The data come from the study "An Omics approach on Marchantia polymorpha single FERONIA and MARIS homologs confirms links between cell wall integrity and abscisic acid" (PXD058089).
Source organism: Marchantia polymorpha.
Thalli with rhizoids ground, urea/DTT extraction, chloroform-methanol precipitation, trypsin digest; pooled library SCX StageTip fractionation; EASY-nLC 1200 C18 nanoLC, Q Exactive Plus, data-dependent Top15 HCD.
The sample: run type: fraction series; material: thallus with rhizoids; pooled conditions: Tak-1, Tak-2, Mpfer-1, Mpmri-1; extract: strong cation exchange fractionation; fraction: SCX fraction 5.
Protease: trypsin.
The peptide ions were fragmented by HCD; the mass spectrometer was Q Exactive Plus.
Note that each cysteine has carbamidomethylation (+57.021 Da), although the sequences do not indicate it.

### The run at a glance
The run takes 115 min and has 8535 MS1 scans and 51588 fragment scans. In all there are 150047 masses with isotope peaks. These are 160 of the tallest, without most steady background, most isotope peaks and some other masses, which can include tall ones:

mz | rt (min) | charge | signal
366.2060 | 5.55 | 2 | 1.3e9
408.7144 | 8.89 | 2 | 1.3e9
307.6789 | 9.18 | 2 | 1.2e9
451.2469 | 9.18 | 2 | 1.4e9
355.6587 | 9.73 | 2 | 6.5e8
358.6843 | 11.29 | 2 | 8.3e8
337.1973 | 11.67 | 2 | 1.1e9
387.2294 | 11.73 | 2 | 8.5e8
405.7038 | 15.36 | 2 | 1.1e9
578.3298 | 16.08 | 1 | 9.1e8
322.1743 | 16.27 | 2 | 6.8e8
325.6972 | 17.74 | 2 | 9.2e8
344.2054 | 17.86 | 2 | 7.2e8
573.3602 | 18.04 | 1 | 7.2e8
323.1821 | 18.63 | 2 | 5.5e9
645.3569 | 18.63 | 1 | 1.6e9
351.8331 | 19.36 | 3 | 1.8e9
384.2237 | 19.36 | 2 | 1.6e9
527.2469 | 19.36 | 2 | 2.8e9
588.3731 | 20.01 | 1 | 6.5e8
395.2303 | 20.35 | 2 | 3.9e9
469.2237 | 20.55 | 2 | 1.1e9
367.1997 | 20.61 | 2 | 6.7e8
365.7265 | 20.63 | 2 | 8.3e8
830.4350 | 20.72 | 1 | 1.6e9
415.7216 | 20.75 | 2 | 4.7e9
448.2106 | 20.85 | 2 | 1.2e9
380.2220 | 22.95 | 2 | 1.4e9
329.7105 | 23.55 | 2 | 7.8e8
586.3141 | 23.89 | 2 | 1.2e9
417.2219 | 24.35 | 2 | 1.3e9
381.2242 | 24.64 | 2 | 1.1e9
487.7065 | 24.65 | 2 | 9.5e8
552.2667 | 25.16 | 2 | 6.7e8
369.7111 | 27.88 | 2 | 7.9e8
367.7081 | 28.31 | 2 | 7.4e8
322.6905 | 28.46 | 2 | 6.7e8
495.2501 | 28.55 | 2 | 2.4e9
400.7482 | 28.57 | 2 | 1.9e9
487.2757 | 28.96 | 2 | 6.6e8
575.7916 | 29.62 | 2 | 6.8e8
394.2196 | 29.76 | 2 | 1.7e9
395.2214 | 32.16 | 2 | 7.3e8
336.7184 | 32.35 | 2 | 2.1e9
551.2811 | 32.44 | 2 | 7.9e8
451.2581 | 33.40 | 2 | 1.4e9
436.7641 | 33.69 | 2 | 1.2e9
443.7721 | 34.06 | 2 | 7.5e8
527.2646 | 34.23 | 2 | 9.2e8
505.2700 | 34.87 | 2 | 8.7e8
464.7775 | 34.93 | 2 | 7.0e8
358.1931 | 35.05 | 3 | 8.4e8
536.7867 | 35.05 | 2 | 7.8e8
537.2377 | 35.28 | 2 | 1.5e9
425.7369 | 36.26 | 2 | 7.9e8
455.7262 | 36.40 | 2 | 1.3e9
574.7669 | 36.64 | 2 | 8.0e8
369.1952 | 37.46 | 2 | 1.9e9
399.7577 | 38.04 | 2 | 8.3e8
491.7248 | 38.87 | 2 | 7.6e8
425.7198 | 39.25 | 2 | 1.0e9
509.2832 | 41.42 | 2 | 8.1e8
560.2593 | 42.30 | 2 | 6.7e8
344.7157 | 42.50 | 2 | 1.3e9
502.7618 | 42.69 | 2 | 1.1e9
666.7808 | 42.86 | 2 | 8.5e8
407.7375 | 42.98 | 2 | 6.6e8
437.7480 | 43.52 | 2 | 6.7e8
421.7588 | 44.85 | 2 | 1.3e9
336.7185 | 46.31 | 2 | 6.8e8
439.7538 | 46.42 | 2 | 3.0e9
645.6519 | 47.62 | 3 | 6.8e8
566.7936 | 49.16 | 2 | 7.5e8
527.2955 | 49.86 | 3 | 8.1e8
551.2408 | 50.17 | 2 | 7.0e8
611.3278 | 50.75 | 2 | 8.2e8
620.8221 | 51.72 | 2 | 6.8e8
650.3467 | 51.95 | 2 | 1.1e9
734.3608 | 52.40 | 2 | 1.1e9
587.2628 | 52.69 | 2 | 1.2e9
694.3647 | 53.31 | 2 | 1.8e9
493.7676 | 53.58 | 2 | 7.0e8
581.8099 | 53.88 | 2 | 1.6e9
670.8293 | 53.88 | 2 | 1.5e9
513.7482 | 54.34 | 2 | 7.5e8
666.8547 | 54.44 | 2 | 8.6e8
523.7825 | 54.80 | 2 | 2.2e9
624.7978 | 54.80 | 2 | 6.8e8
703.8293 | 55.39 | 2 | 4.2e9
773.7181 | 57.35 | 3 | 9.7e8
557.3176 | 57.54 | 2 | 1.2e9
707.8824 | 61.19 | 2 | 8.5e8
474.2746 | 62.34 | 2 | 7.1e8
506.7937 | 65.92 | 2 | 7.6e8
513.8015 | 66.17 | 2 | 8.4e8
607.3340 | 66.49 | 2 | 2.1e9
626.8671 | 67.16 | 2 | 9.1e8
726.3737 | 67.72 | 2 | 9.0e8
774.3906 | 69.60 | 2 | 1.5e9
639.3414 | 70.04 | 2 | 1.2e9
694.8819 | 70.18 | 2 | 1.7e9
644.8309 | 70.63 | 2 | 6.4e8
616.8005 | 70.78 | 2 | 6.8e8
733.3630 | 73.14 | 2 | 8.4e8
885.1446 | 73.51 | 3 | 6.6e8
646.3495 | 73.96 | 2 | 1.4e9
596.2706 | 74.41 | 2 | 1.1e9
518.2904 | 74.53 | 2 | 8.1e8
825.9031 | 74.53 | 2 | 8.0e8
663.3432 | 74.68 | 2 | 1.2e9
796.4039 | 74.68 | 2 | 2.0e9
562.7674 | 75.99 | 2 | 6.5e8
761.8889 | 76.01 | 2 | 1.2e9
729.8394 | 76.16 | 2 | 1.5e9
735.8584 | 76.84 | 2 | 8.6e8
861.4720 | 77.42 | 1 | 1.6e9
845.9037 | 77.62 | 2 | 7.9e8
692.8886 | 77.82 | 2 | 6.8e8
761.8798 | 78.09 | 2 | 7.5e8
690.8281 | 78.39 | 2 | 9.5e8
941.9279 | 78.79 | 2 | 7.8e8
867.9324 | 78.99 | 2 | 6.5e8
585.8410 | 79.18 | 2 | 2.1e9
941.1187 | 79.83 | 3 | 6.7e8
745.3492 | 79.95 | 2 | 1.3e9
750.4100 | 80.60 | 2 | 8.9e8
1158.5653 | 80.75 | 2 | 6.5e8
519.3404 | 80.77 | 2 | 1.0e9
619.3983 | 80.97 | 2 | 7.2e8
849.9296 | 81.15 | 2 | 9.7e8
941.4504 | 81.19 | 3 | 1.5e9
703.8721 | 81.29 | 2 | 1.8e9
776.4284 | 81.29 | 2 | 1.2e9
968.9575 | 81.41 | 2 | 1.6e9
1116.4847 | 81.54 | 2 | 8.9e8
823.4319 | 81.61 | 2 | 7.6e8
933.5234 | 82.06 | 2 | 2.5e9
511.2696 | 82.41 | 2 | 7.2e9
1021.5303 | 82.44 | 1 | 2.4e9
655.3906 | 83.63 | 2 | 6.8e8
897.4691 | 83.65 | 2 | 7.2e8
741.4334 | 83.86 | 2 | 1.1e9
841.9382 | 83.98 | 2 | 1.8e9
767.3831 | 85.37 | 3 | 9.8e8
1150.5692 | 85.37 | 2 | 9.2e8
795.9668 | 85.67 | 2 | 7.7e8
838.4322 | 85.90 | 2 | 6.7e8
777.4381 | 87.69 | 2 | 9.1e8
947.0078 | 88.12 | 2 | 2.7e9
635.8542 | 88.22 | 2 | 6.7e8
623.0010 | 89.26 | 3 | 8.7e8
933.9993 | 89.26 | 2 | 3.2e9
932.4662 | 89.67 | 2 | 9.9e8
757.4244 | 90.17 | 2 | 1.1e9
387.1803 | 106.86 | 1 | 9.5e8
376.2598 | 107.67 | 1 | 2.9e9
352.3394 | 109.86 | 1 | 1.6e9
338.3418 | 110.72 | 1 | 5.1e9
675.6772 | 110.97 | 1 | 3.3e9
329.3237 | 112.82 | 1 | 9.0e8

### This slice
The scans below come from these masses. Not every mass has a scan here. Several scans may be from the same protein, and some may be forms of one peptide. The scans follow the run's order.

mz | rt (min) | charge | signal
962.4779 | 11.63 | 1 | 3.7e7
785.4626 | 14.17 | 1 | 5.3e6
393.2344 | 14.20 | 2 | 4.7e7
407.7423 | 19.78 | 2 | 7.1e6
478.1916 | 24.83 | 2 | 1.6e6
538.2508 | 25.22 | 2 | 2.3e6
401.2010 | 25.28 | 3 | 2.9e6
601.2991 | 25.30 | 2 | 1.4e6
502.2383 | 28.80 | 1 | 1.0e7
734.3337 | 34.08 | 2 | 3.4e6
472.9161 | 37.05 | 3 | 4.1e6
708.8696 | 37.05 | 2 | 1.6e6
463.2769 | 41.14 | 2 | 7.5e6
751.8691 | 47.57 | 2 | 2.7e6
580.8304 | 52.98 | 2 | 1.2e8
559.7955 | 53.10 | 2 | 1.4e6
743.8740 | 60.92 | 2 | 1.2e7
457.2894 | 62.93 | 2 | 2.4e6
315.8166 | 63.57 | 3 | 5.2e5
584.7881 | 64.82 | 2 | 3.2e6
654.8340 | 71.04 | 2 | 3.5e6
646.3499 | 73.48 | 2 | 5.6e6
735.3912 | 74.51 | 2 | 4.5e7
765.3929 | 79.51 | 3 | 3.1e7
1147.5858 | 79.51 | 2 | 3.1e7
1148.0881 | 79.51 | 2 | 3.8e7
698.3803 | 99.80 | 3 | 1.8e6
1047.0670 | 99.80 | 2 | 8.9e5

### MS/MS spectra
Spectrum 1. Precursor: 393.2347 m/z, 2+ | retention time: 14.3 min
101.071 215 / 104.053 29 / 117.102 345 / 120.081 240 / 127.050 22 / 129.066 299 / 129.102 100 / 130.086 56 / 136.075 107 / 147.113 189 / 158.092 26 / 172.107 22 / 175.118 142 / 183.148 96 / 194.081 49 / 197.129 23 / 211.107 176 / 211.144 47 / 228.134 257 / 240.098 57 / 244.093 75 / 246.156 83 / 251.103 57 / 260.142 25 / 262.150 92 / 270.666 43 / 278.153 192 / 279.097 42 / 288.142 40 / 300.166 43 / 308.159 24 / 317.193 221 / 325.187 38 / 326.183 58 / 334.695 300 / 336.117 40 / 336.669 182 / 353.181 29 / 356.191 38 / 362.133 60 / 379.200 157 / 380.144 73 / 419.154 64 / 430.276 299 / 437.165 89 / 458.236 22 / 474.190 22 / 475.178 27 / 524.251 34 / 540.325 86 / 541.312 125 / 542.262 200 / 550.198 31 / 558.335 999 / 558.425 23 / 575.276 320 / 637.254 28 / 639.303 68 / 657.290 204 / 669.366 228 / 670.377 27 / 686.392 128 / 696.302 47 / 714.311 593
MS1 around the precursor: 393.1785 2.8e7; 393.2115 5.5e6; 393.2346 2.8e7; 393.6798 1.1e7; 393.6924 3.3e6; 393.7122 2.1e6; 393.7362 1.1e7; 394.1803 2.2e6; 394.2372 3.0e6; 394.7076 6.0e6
Ion assignments: 175.118 [y1 +R]; 246.156 [y2 +A]; 317.193 [y3 +A]; 430.276 [y4 +I]; 558.335 [y5 +Q]; 686.392 [y6 +Q]; 228.134 [b2 +VQ]; 356.191 [b3 +Q]; 158.092 [y1-NH3]; 300.166 [y3-NH3]; 541.312 [y5-NH3]; 669.366 [y6-NH3]; 211.107 [b2-NH3]; 101.071 [imm Q]
Putative peptide: VQQIAAR - 0.99
From: K Homology domain-containing protein (Mp_3g07780, A0AAF6AYH1)
Probable co-eluting peptide: AGDYTMK (2+), giving 129.066 [b2]; 147.113 [y1]; 244.093 [b3]; 278.153 [y2]; 379.200 [y3]; 542.262 [y4]; 657.290 [y5]; 714.311 [y6]

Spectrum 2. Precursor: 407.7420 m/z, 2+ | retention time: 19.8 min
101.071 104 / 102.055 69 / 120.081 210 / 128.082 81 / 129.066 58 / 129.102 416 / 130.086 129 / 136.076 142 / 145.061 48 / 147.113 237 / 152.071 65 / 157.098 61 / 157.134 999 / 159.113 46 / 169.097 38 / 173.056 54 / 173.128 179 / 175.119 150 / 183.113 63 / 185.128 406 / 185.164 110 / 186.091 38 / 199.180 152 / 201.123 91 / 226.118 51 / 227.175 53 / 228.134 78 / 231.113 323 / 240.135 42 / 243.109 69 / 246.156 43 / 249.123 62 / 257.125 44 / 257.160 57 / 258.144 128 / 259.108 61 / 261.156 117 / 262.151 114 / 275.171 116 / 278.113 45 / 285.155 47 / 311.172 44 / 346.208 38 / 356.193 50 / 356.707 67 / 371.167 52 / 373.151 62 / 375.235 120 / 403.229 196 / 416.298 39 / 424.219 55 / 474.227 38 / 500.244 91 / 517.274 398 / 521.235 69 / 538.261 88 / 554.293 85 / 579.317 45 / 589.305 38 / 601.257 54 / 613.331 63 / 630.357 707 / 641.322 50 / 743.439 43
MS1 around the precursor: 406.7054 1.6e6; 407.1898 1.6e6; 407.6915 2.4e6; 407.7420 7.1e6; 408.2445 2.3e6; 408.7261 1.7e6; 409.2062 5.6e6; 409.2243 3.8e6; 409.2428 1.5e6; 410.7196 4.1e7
Ion assignments: 147.113 [y1 +K]; 275.171 [y2 +Q]; 346.208 [y3 +A]; 403.229 [y4 +G]; 517.274 [y5 +N]; 630.357 [y6 +L]; 743.439 [y7 +L]; 185.128 [b2 +AL]; 129.102 [y1-H2O]; 130.086 [y1-NH3]; 257.160 [y2-H2O]; 258.144 [y2-NH3]; 500.244 [y5-NH3]; 613.331 [y6-NH3]; 157.134 [a2]; 129.066 [internal GA]; 199.180 [internal LL-CO]; 227.175 [internal LL]; 228.134 [internal LN]; 243.109 [internal NGA]; 257.125 [internal GAQ]; 285.155 [internal LNG]; 356.193 [internal LNGA]; 371.167 [internal NGAQ]; 101.071 [imm Q]
Putative peptide: ALLNGAQK - 0.99
From: Translocon Sec61/SecY plug domain-containing protein (AXG93_3256s1600, A0A176VKI9)

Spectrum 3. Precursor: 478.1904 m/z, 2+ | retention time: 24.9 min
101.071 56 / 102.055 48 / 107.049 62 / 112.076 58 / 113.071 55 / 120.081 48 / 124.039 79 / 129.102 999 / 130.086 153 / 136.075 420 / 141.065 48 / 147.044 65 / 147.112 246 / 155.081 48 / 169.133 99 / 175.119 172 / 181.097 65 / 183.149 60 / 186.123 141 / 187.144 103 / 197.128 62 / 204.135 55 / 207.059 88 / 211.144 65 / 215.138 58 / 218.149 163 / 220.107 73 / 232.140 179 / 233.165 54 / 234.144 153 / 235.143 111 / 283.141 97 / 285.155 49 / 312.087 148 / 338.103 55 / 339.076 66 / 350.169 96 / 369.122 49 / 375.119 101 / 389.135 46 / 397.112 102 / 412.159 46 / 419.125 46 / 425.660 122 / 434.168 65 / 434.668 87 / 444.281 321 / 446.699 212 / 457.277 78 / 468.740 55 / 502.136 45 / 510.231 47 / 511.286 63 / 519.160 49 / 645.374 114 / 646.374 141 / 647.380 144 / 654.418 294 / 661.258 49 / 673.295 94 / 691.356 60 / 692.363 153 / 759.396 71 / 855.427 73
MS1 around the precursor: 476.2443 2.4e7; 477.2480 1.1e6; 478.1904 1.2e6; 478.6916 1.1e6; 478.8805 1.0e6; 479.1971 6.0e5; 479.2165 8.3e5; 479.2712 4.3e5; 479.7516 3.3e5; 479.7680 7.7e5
Ion assignments: nothing assigned
Putative peptide: no reliable match

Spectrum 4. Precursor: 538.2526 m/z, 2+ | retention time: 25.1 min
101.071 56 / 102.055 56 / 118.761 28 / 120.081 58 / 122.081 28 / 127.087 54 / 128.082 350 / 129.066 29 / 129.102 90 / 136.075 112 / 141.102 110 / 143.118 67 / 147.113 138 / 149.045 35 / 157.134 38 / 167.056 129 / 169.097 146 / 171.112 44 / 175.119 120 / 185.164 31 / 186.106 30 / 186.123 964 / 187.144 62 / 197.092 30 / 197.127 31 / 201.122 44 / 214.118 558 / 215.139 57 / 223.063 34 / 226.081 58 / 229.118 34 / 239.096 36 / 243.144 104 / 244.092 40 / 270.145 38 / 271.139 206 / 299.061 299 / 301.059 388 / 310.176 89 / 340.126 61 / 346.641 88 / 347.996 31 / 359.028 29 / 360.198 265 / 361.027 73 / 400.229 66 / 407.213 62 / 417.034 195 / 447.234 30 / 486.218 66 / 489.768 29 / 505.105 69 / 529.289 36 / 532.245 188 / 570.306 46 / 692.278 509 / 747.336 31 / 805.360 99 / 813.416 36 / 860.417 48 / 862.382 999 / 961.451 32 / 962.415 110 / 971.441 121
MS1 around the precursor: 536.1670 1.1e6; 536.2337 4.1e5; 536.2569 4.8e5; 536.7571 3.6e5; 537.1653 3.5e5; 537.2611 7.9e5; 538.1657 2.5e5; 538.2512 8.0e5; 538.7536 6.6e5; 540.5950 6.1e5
Ion assignments: 175.119 [y1 +R]; 360.198 [y4 +GGA]; 532.245 [y6 +GD]; 692.278 [y7 +C]; 346.641 [y7^2]; 805.360 [y8 +I]; 862.382 [y9 +G]; 961.451 [y10 +V]; 214.118 [b2 +NV]; 271.139 [b3 +G]; 197.092 [b2-NH3]; 186.123 [a2]; 243.144 [a3]; 101.071 [internal GA-CO]; 129.066 [internal GA]; 143.118 [internal GI-CO]; 171.112 [internal GI]
Putative peptide: NVGICGDGGAR - 0.99
From: nicotinate phosphoribosyltransferase (AXG93_3218s1030, A0A176WIK7)

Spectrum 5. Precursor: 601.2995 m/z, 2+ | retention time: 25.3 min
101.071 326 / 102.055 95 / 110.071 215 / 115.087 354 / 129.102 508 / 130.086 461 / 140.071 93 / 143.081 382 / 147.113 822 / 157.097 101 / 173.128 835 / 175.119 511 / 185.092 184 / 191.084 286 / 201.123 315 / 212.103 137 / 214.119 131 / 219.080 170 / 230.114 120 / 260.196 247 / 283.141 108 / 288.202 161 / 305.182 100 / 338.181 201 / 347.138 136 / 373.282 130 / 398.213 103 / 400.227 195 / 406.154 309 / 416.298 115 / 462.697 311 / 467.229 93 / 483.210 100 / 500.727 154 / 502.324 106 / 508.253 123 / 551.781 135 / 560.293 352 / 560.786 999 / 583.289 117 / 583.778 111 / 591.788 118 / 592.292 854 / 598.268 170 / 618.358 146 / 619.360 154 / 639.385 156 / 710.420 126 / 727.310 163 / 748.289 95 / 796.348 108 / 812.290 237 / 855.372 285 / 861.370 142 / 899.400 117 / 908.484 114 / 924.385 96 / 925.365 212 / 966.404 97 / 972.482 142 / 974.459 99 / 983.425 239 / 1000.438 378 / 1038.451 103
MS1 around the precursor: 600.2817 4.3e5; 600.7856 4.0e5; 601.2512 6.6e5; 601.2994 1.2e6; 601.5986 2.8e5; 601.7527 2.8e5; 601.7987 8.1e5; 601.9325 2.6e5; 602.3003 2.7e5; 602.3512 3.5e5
Ion assignments: 147.113 [y1 +K]; 260.196 [y2 +I]; 373.282 [y3 +L]; 502.324 [y4 +E]; 639.385 [y5 +H]; 710.420 [y6 +A]; 972.482 [y8 +DM[+15.9949]]; 230.114 [b2 +QT]; 129.102 [y1-H2O]; 130.086 [y1-NH3]; 908.484 [y8-CH4SO]; 212.103 [b2-H2O]; 812.290 [b7-NH3]; 406.154 [b7-H2O^2]; 924.385 [b8-H2O]; 925.365 [b8-NH3]; 462.697 [b8-H2O^2]; 1038.451 [b9-NH3]; 101.071 [a1]; 592.292 [p-H2O^2]; 102.055 [imm E]; 110.071 [imm H]
Putative peptide: QTDM[+15.9949]AHELIK - 0.99
From: K Homology domain-containing protein (Mp_3g07780, A0AAF6AYH1)
Probable co-eluting peptide: M[+15.9949]AQQEMEYR (2+), giving 175.119 [y1]; 219.080 [b2]; 338.181 [y2]; 347.138 [b3]; 467.229 [y3]; 598.268 [y4]; 727.310 [y5]; 855.372 [y6]; 983.425 [y7]

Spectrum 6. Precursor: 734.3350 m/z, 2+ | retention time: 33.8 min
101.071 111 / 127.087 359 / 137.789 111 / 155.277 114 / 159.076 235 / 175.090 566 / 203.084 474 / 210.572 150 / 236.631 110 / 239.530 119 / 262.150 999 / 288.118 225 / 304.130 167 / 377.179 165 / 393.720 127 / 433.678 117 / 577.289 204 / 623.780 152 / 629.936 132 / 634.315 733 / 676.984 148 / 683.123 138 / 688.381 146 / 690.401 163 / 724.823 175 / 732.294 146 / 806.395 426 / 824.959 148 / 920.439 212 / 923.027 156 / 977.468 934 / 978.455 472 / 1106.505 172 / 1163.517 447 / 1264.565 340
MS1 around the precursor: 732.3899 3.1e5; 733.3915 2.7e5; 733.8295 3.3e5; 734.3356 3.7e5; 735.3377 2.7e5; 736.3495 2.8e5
Ion assignments: 262.150 [y2 +SR]; 377.179 [y3 +D]; 577.289 [y5 +SL]; 634.315 [y6 +G]; 806.395 [y8 +AT]; 920.439 [y9 +N]; 977.468 [y10 +G]; 1106.505 [y11 +E]; 1163.517 [y12 +G]; 1264.565 [y13 +T]; 203.084 [b2 +AM]; 304.130 [b3 +T]; 732.294 [b8]; 623.780 [y13-H2O^2]; 175.090 [a2]; 724.823 [p-H2O^2]; 159.076 [internal TG]; 288.118 [internal TGE]
Putative peptide: AMTGEGNATGSLDSR selected as M+1 - 0.99
From: Tubulin gamma chain (AXG93_3891s1020, A0A176WLS3)

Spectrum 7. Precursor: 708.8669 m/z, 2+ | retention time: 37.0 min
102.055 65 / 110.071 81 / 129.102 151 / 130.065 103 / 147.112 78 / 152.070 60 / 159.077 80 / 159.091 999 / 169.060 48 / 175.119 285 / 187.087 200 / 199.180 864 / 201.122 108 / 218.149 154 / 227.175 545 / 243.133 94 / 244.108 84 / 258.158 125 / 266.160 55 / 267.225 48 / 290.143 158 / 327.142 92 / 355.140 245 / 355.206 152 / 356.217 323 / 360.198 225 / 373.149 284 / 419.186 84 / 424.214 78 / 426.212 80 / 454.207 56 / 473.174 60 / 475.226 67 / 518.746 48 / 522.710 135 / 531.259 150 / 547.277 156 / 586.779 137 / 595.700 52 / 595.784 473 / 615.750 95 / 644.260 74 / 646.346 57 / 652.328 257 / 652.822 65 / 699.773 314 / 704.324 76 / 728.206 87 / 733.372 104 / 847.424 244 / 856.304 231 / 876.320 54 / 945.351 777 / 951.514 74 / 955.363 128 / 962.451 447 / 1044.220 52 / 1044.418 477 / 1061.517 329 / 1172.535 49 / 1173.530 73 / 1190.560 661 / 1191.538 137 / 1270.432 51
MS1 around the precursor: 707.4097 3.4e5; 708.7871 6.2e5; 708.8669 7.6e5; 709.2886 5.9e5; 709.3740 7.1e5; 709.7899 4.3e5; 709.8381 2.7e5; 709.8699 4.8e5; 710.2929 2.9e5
Ion assignments: 175.119 [y1 +R]; 290.143 [y2 +D]; 419.186 [y3 +E]; 547.277 [y4 +K]; 646.346 [y5 +V]; 733.372 [y6 +S]; 847.424 [y7 +N]; 424.214 [y7^2]; 962.451 [y8 +D]; 1061.517 [y9 +V]; 531.259 [y9^2]; 1190.560 [y10 +E]; 595.784 [y10^2]; 652.328 [y11^2 +I]; 227.175 [b2 +II]; 356.217 [b3 +E]; 1172.535 [y10-H2O]; 1173.530 [y10-NH3]; 586.779 [y10-H2O^2]; 199.180 [a2]; 243.133 [internal IE]; 102.055 [imm E]
Putative peptide: IIEVDNSVKEDR - 0.99
From: Translocon Sec61/SecY plug domain-containing protein (AXG93_3256s1600, A0A176VKI9)

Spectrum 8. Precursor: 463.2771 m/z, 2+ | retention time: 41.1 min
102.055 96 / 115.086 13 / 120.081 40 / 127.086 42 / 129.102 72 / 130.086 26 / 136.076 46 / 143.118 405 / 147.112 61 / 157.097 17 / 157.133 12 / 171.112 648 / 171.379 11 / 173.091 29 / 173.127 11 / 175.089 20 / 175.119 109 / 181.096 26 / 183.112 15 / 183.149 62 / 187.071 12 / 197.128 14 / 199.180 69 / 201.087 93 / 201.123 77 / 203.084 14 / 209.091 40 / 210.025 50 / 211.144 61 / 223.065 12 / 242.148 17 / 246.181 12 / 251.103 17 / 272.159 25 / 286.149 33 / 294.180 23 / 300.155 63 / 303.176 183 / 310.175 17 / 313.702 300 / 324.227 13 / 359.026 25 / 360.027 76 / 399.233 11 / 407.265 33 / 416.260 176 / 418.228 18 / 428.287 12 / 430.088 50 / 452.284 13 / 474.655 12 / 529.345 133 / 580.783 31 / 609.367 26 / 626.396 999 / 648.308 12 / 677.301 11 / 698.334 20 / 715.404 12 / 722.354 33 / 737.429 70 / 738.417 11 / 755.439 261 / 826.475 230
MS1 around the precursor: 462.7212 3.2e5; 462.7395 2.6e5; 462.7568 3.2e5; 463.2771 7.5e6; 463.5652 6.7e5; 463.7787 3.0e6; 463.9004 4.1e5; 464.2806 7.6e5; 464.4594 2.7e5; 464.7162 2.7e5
Ion assignments: 175.119 [y1 +R]; 303.176 [y2 +Q]; 416.260 [y3 +I]; 529.345 [y4 +L]; 626.396 [y5 +P]; 313.702 [y5^2]; 755.439 [y6 +E]; 826.475 [y7 +A]; 171.112 [b2 +VA]; 300.155 [b3 +E]; 286.149 [y2-NH3]; 399.233 [y3-NH3]; 609.367 [y5-NH3]; 737.429 [y6-H2O]; 738.417 [y6-NH3]; 143.118 [a2]; 272.159 [a3]; 173.091 [internal AE-CO]; 183.149 [internal PL-CO]; 201.087 [internal AE]; 211.144 [internal PL]; 242.148 [internal IQ]; 324.227 [internal PLI]; 452.284 [internal PLIQ]; 102.055 [imm E]
Putative peptide: VAEPLIQR - 0.99
From: THUMP domain-containing protein (AXG93_2752s2300, A0A176VUW6)

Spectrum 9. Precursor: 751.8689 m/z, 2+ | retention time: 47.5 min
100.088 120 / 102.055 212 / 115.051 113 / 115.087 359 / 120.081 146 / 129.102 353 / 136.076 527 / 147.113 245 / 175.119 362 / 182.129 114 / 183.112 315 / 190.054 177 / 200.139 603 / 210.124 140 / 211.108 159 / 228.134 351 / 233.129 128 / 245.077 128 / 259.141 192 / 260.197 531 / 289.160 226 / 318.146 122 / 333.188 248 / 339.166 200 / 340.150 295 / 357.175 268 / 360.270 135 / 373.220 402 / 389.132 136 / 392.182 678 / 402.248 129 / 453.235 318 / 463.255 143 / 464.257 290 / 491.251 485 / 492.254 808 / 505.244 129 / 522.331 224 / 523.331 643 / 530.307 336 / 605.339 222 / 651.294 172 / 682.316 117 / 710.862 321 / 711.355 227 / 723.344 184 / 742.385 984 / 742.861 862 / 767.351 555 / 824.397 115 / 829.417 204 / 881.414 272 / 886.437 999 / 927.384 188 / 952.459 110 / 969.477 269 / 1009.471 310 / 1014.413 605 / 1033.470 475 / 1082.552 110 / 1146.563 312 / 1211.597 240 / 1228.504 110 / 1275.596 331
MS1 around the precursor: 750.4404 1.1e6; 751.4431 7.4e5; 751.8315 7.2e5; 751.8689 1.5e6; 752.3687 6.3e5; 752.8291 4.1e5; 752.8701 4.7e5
Ion assignments: 175.119 [y1 +R]; 289.160 [y2 +N]; 402.248 [y3 +I]; 530.307 [y4 +Q]; 742.385 [y6 +PD]; 829.417 [y7 +S]; 886.437 [y8 +G]; 1033.470 [y9 +M[+15.9949]]; 1146.563 [y10 +L]; 1275.596 [y11 +E]; 228.134 [b2 +QV]; 357.175 [b3 +E]; 969.477 [y9-CH4SO]; 1082.552 [y10-CH4SO]; 1211.597 [y11-CH4SO]; 210.124 [b2-H2O]; 211.108 [b2-NH3]; 339.166 [b3-H2O]; 340.150 [b3-NH3]; 453.235 [b4-NH3]; 200.139 [a2]; 742.861 [p-H2O^2]; 318.146 [internal LM[+15.9949]G]; 102.055 [imm E]
Putative peptide: QVELM[+15.9949]GSPDQINR - 0.99
From: K Homology domain-containing protein (Mp_3g07780, A0AAF6AYH1)

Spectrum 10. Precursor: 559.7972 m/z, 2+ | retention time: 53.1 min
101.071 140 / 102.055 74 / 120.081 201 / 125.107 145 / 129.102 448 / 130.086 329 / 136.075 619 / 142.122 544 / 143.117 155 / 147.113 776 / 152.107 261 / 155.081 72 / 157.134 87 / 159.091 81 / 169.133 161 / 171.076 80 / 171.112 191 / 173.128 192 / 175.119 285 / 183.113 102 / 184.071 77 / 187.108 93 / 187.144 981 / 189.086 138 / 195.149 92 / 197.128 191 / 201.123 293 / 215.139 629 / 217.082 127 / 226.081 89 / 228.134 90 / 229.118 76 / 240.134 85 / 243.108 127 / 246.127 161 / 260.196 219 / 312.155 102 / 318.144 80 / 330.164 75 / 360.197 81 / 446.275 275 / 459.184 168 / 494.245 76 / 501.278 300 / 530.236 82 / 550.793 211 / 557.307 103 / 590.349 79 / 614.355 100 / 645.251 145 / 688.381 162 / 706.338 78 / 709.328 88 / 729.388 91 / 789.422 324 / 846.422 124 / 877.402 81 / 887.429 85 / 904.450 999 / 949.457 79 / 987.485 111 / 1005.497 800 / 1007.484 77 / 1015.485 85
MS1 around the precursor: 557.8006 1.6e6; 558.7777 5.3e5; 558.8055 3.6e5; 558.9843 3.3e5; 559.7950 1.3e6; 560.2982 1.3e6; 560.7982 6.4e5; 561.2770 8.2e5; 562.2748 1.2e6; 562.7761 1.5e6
Ion assignments: 147.113 [y1 +K]; 260.196 [y2 +I]; 446.275 [y3 +W]; 688.381 [y5 +NQ]; 789.422 [y6 +T]; 904.450 [y7 +D]; 1005.497 [y8 +T]; 215.139 [b2 +LT]; 330.164 [b3 +D]; 129.102 [y1-H2O]; 130.086 [y1-NH3]; 557.307 [y4-NH3]; 887.429 [y7-NH3]; 987.485 [y8-H2O]; 494.245 [y8-H2O^2]; 197.128 [b2-H2O]; 312.155 [b3-H2O]; 187.144 [a2]; 550.793 [p-H2O^2]; 189.086 [internal TD-CO]; 217.082 [internal TD]; 243.108 [internal NQ]; 459.184 [internal DTNQ]; 530.236 [internal TNQW]; 101.071 [imm Q]; 159.091 [imm W]
Putative peptide: LTDTNQWIK - 0.99
From: Protease Do-like PDZ domain-containing protein (Mp_5g11110, A0AAF6BH62)

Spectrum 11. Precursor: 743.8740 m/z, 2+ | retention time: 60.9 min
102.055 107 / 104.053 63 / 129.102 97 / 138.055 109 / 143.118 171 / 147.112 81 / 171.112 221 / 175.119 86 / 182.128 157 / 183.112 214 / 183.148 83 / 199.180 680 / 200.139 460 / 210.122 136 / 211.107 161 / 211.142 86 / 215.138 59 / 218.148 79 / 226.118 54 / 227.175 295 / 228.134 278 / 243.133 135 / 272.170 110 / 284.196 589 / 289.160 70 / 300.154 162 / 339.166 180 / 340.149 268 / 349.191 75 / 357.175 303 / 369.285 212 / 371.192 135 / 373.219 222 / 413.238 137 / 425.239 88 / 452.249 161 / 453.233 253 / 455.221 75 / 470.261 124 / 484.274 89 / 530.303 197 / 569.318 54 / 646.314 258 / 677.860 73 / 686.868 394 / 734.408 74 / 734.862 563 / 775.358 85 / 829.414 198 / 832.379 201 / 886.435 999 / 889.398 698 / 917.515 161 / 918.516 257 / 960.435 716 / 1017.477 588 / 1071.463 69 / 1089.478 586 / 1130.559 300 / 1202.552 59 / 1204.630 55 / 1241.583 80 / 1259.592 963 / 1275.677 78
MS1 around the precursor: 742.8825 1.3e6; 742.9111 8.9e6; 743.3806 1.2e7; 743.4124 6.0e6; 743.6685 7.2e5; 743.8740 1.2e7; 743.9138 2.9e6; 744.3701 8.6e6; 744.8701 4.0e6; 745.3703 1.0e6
Relative to scan 9, the neutral mass is about 15.99 Da lighter. Shared peaks include that scan's b2, b3, y1, y2, y4, y7 and y8. Shifted by that mass: scan 9's y9 to 1017.477, y10 to 1130.559, y11 to 1259.592.
Ion assignments: 175.119 [y1 +R]; 289.160 [y2 +N]; 530.303 [y4 +QI]; 829.414 [y7 +SPD]; 886.435 [y8 +G]; 1017.477 [y9 +M]; 1130.559 [y10 +L]; 1259.592 [y11 +E]; 228.134 [b2 +QV]; 357.175 [b3 +E]; 470.261 [b4 +L]; 1241.583 [y11-H2O]; 210.122 [b2-H2O]; 211.107 [b2-NH3]; 339.166 [b3-H2O]; 340.149 [b3-NH3]; 452.249 [b4-H2O]; 453.233 [b4-NH3]; 200.139 [a2]; 734.862 [p-H2O^2]; 215.138 [internal EL-CO]; 243.133 [internal EL]; 102.055 [imm E]; 104.053 [imm M]
Putative peptide: QVELMGSPDQINR - 0.90
From: K Homology domain-containing protein (Mp_3g07780, A0AAF6AYH1)

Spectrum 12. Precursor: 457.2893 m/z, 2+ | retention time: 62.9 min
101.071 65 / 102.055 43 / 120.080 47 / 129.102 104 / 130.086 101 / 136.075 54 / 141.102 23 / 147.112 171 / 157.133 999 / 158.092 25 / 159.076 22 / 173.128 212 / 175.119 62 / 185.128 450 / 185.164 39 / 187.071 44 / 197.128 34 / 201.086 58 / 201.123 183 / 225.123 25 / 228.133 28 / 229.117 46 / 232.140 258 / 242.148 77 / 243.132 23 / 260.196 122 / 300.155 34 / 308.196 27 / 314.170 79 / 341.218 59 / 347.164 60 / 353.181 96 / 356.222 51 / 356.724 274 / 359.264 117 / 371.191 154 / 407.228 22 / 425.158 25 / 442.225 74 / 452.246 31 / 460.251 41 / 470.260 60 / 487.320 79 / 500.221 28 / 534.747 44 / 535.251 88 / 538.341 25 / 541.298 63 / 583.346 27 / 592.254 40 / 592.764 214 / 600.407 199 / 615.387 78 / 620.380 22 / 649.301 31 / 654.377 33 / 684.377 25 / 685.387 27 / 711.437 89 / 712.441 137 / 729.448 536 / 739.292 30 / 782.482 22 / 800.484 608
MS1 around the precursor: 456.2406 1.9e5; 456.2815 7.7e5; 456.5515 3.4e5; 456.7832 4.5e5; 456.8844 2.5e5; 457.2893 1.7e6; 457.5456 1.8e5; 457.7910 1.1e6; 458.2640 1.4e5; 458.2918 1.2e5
Ion assignments: 147.112 [y1 +K]; 260.196 [y2 +L]; 359.264 [y3 +V]; 487.320 [y4 +Q]; 600.407 [y5 +L]; 729.448 [y6 +E]; 800.484 [y7 +A]; 185.128 [b2 +LA]; 314.170 [b3 +E]; 654.377 [b6 +LQV]; 129.102 [y1-H2O]; 130.086 [y1-NH3]; 711.437 [y6-H2O]; 356.222 [y6-H2O^2]; 782.482 [y7-H2O]; 157.133 [a2]; 201.086 [internal AE]; 225.123 [internal EL-H2O]; 228.133 [internal QV]; 242.148 [internal LQ]; 243.132 [internal EL]; 341.218 [internal LQV]; 353.181 [internal ELQ-H2O]; 371.191 [internal ELQ]; 442.225 [internal AELQ]; 470.260 [internal ELQV]; 101.071 [imm Q]; 102.055 [imm E]
Putative peptide: LAELQVLK - 0.99
From: Protease Do-like PDZ domain-containing protein (Mp_5g11110, A0AAF6BH62)

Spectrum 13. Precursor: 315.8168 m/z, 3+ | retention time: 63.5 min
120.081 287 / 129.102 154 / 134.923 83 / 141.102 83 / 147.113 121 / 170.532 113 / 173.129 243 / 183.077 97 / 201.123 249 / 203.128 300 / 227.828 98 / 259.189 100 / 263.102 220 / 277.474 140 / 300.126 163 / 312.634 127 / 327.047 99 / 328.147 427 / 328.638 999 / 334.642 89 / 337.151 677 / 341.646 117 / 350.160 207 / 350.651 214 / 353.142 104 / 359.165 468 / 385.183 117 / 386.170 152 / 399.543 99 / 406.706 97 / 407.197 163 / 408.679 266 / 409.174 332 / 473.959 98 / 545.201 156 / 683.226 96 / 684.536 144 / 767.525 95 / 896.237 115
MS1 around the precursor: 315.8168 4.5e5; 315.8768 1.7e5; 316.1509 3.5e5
Ion assignments: nothing assigned
Putative peptide: unknown

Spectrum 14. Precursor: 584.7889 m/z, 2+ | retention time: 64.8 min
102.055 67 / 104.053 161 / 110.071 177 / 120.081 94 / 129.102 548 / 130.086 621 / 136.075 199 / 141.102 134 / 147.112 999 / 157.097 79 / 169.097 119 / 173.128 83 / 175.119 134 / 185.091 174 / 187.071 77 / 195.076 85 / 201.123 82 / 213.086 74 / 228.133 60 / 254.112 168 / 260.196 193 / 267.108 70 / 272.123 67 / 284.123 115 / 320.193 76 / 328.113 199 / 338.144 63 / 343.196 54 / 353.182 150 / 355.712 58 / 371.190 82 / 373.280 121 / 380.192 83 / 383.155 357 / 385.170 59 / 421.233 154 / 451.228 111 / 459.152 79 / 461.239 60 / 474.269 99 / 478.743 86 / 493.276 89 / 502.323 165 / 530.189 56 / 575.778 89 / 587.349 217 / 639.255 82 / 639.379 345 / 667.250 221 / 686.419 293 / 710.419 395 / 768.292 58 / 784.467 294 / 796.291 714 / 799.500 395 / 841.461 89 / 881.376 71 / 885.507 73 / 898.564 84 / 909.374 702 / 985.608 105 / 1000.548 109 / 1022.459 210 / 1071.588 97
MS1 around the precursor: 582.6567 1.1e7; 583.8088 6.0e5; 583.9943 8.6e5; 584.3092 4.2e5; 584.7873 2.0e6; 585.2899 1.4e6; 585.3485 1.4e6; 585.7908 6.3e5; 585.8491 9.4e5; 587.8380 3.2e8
Compared with scan 5, the neutral mass is about 33.02 Da lighter. Recurring here: that scan's y1, y2, y3, y4, y5 and y6.
Ion assignments: 147.112 [y1 +K]; 260.196 [y2 +I]; 373.280 [y3 +L]; 502.323 [y4 +E]; 639.379 [y5 +H]; 320.193 [y5^2]; 710.419 [y6 +A]; 355.712 [y6^2]; 841.461 [y7 +M]; 421.233 [y7^2]; 478.743 [y8^2 +D]; 213.086 [b2 +[-17.0265]-QT]; 328.113 [b3 +D]; 459.152 [b4 +M]; 530.189 [b5 +A]; 667.250 [b6 +H]; 796.291 [b7 +E]; 909.374 [b8 +L]; 1022.459 [b9 +I]; 129.102 [y1-H2O]; 130.086 [y1-NH3]; 195.076 [b2-H2O]; 185.091 [a2]; 639.255 [a6]; 768.292 [a7]; 881.376 [a8]; 575.778 [p-H2O^2]; 267.108 [internal HE]; 338.144 [internal AHE]; 380.192 [internal HEL]; 451.228 [internal AHEL]; 493.276 [internal HELI]; 102.055 [imm E]; 104.053 [imm M]; 110.071 [imm H]
Putative peptide: [-17.0265]-QTDMAHELIK - 0.99
From: K Homology domain-containing protein (Mp_3g07780, A0AAF6AYH1)
Probable co-eluting peptide: SPSVIVLTPTR (2+), giving 175.119 [y1]; 272.123 [b3]; 371.190 [b4]; 474.269 [y4]; 587.349 [y5]; 686.419 [y6]; 799.500 [y7]; 898.564 [y8]; 985.608 [y9]

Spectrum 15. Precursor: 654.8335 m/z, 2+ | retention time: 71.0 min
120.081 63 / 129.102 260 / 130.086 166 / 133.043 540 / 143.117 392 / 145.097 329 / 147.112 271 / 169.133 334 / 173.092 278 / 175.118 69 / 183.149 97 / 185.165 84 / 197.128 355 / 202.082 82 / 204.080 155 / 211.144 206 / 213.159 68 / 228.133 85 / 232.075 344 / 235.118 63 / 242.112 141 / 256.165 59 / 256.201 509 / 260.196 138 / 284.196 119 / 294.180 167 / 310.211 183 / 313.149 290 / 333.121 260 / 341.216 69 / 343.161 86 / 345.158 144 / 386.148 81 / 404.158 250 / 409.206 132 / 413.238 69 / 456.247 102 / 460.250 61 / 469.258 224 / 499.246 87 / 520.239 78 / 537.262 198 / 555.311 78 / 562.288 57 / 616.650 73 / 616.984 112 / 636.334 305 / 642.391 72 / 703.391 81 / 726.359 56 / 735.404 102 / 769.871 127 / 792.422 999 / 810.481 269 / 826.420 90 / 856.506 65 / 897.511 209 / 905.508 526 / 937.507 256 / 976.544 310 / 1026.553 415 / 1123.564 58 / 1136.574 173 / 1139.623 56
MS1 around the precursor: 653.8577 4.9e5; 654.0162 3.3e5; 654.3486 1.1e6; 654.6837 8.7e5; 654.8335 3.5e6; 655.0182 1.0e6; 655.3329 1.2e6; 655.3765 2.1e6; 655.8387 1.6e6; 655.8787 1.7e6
Ion assignments: 147.112 [y1 +K]; 294.180 [y2 +F]; 409.206 [y3 +D]; 537.262 [y4 +Q]; 636.334 [y5 +V]; 735.404 [y6 +V]; 792.422 [y7 +G]; 905.508 [y8 +I]; 976.544 [y9 +A]; 1136.574 [y10 +C]; 173.092 [b2 +TA]; 333.121 [b3 +C]; 404.158 [b4 +A]; 129.102 [y1-H2O]; 130.086 [y1-NH3]; 520.239 [y4-NH3]; 386.148 [b4-H2O]; 145.097 [a2]; 256.165 [internal GVV]; 341.216 [internal AIGV]; 343.161 [internal VQD]; 345.158 [internal CAI]; 120.081 [imm F]; 133.043 [imm C(cam)]
Putative peptide: TACAIGVVQDFK - 0.99
From: THUMP domain-containing protein (AXG93_2752s2300, A0A176VUW6)

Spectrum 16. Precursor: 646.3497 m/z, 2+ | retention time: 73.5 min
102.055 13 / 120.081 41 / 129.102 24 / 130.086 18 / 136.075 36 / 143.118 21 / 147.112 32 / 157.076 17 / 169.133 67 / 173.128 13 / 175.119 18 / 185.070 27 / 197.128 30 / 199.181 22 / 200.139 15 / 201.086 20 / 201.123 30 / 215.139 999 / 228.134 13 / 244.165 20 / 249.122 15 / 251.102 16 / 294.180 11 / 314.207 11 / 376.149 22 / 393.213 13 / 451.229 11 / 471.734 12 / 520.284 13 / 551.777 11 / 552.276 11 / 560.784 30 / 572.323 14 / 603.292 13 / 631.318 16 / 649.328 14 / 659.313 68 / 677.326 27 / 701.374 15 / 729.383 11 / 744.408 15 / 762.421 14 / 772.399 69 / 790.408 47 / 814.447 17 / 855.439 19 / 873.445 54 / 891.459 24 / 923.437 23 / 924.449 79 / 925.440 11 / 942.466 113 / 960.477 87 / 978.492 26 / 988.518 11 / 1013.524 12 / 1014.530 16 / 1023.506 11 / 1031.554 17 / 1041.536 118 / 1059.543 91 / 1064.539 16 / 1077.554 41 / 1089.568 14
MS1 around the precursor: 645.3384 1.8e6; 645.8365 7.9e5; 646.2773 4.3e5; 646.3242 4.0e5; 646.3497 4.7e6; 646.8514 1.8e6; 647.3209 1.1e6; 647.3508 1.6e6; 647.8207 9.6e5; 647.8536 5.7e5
Ion assignments: 215.139 [y2 +PV]; 314.207 [y3 +V]; 677.326 [b6]; 790.408 [b7 +I]; 891.459 [b8 +T]; 978.492 [b9 +S]; 1077.554 [b10 +V]; 197.128 [y2-H2O]; 393.213 [b4-H2O]; 659.313 [b6-H2O]; 772.399 [b7-H2O]; 873.445 [b8-H2O]; 960.477 [b9-H2O]; 1059.543 [b10-H2O]; 102.055 [a1]; 649.328 [a6]; 201.086 [internal AE]; 451.229 [internal IAEH]
Putative peptide: EPIAEHITSVPV - 0.90
From: Protease Do-like PDZ domain-containing protein (Mp_5g11110, A0AAF6BH62)

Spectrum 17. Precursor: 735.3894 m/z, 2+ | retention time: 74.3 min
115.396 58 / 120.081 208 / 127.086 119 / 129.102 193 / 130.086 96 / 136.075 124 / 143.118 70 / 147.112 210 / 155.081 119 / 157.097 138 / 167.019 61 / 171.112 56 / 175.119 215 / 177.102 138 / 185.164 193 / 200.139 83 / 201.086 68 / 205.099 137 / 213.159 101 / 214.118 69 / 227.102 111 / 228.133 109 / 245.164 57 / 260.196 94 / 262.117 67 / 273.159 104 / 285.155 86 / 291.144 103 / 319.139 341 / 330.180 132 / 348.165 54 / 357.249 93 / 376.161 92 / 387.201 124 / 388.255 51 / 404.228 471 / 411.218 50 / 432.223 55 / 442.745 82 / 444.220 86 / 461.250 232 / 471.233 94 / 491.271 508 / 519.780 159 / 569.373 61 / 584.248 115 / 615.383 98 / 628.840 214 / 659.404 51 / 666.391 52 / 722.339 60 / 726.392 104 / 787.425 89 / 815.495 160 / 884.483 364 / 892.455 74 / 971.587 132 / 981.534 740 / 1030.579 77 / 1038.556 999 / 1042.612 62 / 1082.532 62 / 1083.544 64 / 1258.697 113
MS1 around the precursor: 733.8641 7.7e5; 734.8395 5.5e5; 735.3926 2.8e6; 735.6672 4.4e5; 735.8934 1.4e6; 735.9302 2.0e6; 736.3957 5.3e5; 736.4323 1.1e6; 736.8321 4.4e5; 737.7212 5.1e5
Ion assignments: 147.112 [y1 +K]; 260.196 [y2 +I]; 388.255 [y3 +Q]; 615.383 [y5 +QV]; 787.425 [y7 +GD]; 884.483 [y8 +P]; 442.745 [y8^2]; 981.534 [y9 +P]; 491.271 [y9^2]; 1038.556 [y10 +G]; 519.780 [y10^2]; 205.099 [b2 +GF]; 262.117 [b3 +G]; 319.139 [b4 +G]; 432.223 [b5 +I]; 1082.532 [b12]; 129.102 [y1-H2O]; 130.086 [y1-NH3]; 471.233 [b6-H2O]; 177.102 [a2]; 291.144 [a4]; 404.228 [a5]; 127.086 [internal GP-CO]; 143.118 [internal GI-CO]; 155.081 [internal GP]; 171.112 [internal GI]; 200.139 [internal QV-CO]; 228.133 [internal QV]; 285.155 [internal GGIG]; 120.081 [imm F]; 1083.544 [b12 isotope]
Putative peptide: GFGGIGPPGDQVQIK - 0.99
From: K Homology domain-containing protein (Mp_3g07780, A0AAF6AYH1)

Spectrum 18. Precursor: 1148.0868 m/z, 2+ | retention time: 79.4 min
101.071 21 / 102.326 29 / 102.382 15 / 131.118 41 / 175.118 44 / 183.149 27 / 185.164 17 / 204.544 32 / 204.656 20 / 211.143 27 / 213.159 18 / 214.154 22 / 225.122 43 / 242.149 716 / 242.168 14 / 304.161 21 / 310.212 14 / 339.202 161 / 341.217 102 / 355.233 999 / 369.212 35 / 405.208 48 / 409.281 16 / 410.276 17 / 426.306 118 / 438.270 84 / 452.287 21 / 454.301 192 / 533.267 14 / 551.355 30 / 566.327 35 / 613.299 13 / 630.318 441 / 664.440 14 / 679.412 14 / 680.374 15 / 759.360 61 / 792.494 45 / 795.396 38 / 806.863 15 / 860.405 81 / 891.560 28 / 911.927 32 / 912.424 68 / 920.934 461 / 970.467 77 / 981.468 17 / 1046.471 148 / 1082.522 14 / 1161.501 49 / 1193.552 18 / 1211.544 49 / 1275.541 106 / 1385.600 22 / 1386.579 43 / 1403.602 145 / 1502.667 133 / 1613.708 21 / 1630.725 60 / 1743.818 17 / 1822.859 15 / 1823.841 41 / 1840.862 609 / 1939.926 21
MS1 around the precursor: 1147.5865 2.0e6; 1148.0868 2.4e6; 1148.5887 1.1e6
Ion assignments: 175.118 [y1 +R]; 304.161 [y2 +E]; 405.208 [y3 +T]; 533.267 [y5 +GA]; 630.318 [y6 +P]; 759.360 [y7 +E]; 860.405 [y8 +T]; 1046.471 [y10 +GE]; 1161.501 [y11 +D]; 1275.541 [y12 +N]; 1403.602 [y13 +Q]; 1502.667 [y14 +V]; 1630.725 [y15 +Q]; 1743.818 [y16 +L]; 1840.862 [y17 +P]; 920.934 [y17^2]; 1939.926 [y18 +V]; 970.467 [y18^2]; 242.149 [b2 +IQ]; 355.233 [b3 +L]; 454.301 [b4 +V]; 551.355 [b5 +P]; 664.440 [b6 +L]; 792.494 [b7 +Q]; 891.560 [b8 +V]; 1385.600 [y13-H2O]; 1386.579 [y13-NH3]; 1613.708 [y15-NH3]; 806.863 [y15-H2O^2]; 1822.859 [y17-H2O]; 1823.841 [y17-NH3]; 911.927 [y17-H2O^2]; 912.424 [y17-NH3^2]; 1082.522 [y20-NH3^2]; 225.122 [b2-NH3]; 214.154 [a2]; 426.306 [a4]; 183.149 [internal PL-CO]; 185.164 [internal LV-CO]; 211.143 [internal PL]; 213.159 [internal LV]; 310.212 [internal LVP]; 339.202 [internal PLQ]; 341.217 [internal QLV]; 438.270 [internal QLVP]; 566.327 [internal PLQVQ]; 680.374 [internal PLQVQN]; 101.071 [imm Q]
Putative peptide: IQLVPLQVQNDGETEPGATER selected as M+1 - 0.99
From: K Homology domain-containing protein (Mp_3g07780, A0AAF6AYH1)

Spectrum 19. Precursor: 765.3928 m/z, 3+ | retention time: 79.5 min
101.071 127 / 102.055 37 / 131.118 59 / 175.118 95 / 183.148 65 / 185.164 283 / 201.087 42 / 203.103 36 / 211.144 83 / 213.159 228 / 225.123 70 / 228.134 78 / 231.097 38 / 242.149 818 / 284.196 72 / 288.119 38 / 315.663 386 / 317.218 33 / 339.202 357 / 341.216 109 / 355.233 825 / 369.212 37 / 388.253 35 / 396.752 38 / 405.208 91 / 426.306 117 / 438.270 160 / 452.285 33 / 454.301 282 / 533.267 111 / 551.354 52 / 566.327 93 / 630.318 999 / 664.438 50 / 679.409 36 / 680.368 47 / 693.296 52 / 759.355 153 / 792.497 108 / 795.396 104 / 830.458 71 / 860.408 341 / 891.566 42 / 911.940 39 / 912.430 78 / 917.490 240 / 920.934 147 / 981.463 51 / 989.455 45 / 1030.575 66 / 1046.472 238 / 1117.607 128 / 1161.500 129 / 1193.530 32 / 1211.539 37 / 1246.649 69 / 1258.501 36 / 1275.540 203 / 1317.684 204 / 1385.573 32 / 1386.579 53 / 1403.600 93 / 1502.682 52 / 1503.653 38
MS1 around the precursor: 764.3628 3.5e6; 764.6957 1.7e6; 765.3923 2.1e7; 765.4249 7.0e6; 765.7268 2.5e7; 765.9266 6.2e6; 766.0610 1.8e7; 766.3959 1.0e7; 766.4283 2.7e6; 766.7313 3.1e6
Ion assignments: 175.118 [y1 +R]; 405.208 [y3 +TE]; 533.267 [y5 +GA]; 630.318 [y6 +P]; 315.663 [y6^2]; 759.355 [y7 +E]; 860.408 [y8 +T]; 989.455 [y9 +E]; 1046.472 [y10 +G]; 1161.500 [y11 +D]; 1275.540 [y12 +N]; 1403.600 [y13 +Q]; 920.934 [y17^2]; 242.149 [b2 +IQ]; 355.233 [b3 +L]; 454.301 [b4 +V]; 551.354 [b5 +P]; 664.438 [b6 +L]; 792.497 [b7 +Q]; 891.566 [b8 +V]; 1386.579 [y13-NH3]; 693.296 [y13-H2O^2]; 912.430 [y17-NH3^2]; 225.123 [b2-NH3]; 426.306 [a4]; 183.148 [internal PL-CO]; 185.164 [internal LV-CO]; 203.103 [internal ET-CO]; 211.144 [internal PL]; 213.159 [internal LV]; 228.134 [internal QV]; 231.097 [internal ET]; 288.119 [internal GET]; 339.202 [internal PLQ]; 341.216 [internal QLV]; 438.270 [internal QLVP]; 566.327 [internal PLQVQ]; 680.368 [internal PLQVQN]; 101.071 [imm Q]; 102.055 [imm E]
Putative peptide: IQLVPLQVQNDGETEPGATER - 0.99
From: K Homology domain-containing protein (Mp_3g07780, A0AAF6AYH1)

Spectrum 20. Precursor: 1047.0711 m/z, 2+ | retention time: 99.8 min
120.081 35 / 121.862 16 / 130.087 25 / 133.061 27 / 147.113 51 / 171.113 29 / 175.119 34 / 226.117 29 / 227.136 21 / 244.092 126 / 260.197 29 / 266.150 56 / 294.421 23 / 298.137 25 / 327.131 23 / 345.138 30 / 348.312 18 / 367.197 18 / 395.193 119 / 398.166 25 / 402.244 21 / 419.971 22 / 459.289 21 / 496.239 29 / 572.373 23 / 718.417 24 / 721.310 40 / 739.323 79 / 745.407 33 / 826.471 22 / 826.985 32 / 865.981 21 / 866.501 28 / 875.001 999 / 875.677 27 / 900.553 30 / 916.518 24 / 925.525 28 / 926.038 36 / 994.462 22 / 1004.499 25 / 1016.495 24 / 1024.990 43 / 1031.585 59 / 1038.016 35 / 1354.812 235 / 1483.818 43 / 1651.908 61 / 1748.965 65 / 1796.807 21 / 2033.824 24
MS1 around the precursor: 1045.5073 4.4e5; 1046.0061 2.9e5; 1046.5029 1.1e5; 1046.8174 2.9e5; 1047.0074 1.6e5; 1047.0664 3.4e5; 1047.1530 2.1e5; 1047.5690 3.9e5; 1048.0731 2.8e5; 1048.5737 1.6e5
Ion assignments: 147.113 [y1 +K]; 260.197 [y2 +L]; 459.289 [y4 +QA]; 572.373 [y5 +L]; 900.553 [y8 +QSL]; 1031.585 [y9 +M]; 1354.812 [y12 +PLI]; 826.471 [y15^2 +PAE]; 1748.965 [y16 +P]; 875.001 [y16^2]; 925.525 [y17^2 +T]; 244.092 [b2 +DQ]; 345.138 [b3 +T]; 739.323 [b7]; 130.087 [y1-NH3]; 865.981 [y16-H2O^2]; 866.501 [y16-NH3^2]; 916.518 [y17-H2O^2]; 327.131 [b3-H2O]; 721.310 [b7-H2O]; 266.150 [internal PPA]; 298.137 [internal PAE]; 367.197 [internal TPPA]; 395.193 [internal PPAE]
Putative peptide: DQTPPAEPLIMQSLLQALK - 0.99
From: DUF7148 domain-containing protein (AXG93_2423s1330, A0A176VNR8)

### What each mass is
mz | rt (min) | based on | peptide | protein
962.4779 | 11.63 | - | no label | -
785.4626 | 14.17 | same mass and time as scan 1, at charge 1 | VQQIAAR | K Homology domain-containing protein (A0AAF6AYH1)
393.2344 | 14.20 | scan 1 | VQQIAAR | K Homology domain-containing protein (A0AAF6AYH1)
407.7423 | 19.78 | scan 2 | ALLNGAQK | Translocon Sec61/SecY plug domain-containing protein (A0A176VKI9)
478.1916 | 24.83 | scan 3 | no label | -
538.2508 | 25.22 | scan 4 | NVGICGDGGAR | nicotinate phosphoribosyltransferase (A0A176WIK7)
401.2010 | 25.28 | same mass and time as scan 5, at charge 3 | QTDM[+15.9949]AHELIK | K Homology domain-containing protein (A0AAF6AYH1)
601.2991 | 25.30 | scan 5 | QTDM[+15.9949]AHELIK | K Homology domain-containing protein (A0AAF6AYH1)
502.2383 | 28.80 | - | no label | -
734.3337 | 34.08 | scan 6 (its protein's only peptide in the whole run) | AMTGEGNATGSLDSR selected as M+1 | Tubulin gamma chain (A0A176WLS3) (rests on one peptide)
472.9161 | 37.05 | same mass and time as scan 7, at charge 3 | IIEVDNSVKEDR | Translocon Sec61/SecY plug domain-containing protein (A0A176VKI9)
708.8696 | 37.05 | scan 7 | IIEVDNSVKEDR | Translocon Sec61/SecY plug domain-containing protein (A0A176VKI9)
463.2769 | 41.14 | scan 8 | VAEPLIQR | THUMP domain-containing protein (A0A176VUW6)
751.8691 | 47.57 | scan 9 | QVELM[+15.9949]GSPDQINR | K Homology domain-containing protein (A0AAF6AYH1)
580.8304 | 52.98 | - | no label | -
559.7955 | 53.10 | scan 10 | LTDTNQWIK | Protease Do-like PDZ domain-containing protein (A0AAF6BH62)
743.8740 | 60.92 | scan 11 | QVELMGSPDQINR | K Homology domain-containing protein (A0AAF6AYH1)
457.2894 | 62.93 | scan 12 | LAELQVLK | Protease Do-like PDZ domain-containing protein (A0AAF6BH62)
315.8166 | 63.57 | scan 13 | no label | -
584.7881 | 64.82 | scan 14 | [-17.0265]-QTDMAHELIK | K Homology domain-containing protein (A0AAF6AYH1)
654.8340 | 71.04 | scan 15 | TACAIGVVQDFK | THUMP domain-containing protein (A0A176VUW6)
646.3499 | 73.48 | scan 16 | EPIAEHITSVPV | Protease Do-like PDZ domain-containing protein (A0AAF6BH62)
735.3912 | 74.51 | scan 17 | GFGGIGPPGDQVQIK | K Homology domain-containing protein (A0AAF6AYH1)
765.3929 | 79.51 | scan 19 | IQLVPLQVQNDGETEPGATER | K Homology domain-containing protein (A0AAF6AYH1)
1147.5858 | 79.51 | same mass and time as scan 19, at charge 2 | IQLVPLQVQNDGETEPGATER | K Homology domain-containing protein (A0AAF6AYH1)
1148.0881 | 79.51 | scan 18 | IQLVPLQVQNDGETEPGATER selected as M+1 | K Homology domain-containing protein (A0AAF6AYH1)
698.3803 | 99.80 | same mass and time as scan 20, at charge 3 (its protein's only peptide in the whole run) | DQTPPAEPLIMQSLLQALK | DUF7148 domain-containing protein (A0A176VNR8) (rests on one peptide)
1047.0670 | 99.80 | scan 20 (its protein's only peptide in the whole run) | DQTPPAEPLIMQSLLQALK | DUF7148 domain-containing protein (A0A176VNR8) (rests on one peptide)

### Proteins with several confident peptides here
- Scans 1, 5, 9, 11, 14, 17, 18 and 19: 5 peptides of K Homology domain-containing protein (Mp_3g07780, A0AAF6AYH1). These scans cover residues 66-72, 193-205, 230-244, 272-292 and 302-311 of its 542 residues.
- Scans 2 and 7: 2 peptides of Translocon Sec61/SecY plug domain-containing protein (AXG93_3256s1600, A0A176VKI9). These scans cover residues 102-121 of its 478 residues.
- Scans 8 and 15: 2 peptides of THUMP domain-containing protein (AXG93_2752s2300, A0A176VUW6). These scans cover residues 279-286 and 362-373 of its 397 residues.
- Scans 10, 12 and 16: 3 peptides of Protease Do-like PDZ domain-containing protein (Mp_5g11110, A0AAF6BH62). These scans cover residues 412-420, 562-569 and 656-667 of its 667 residues.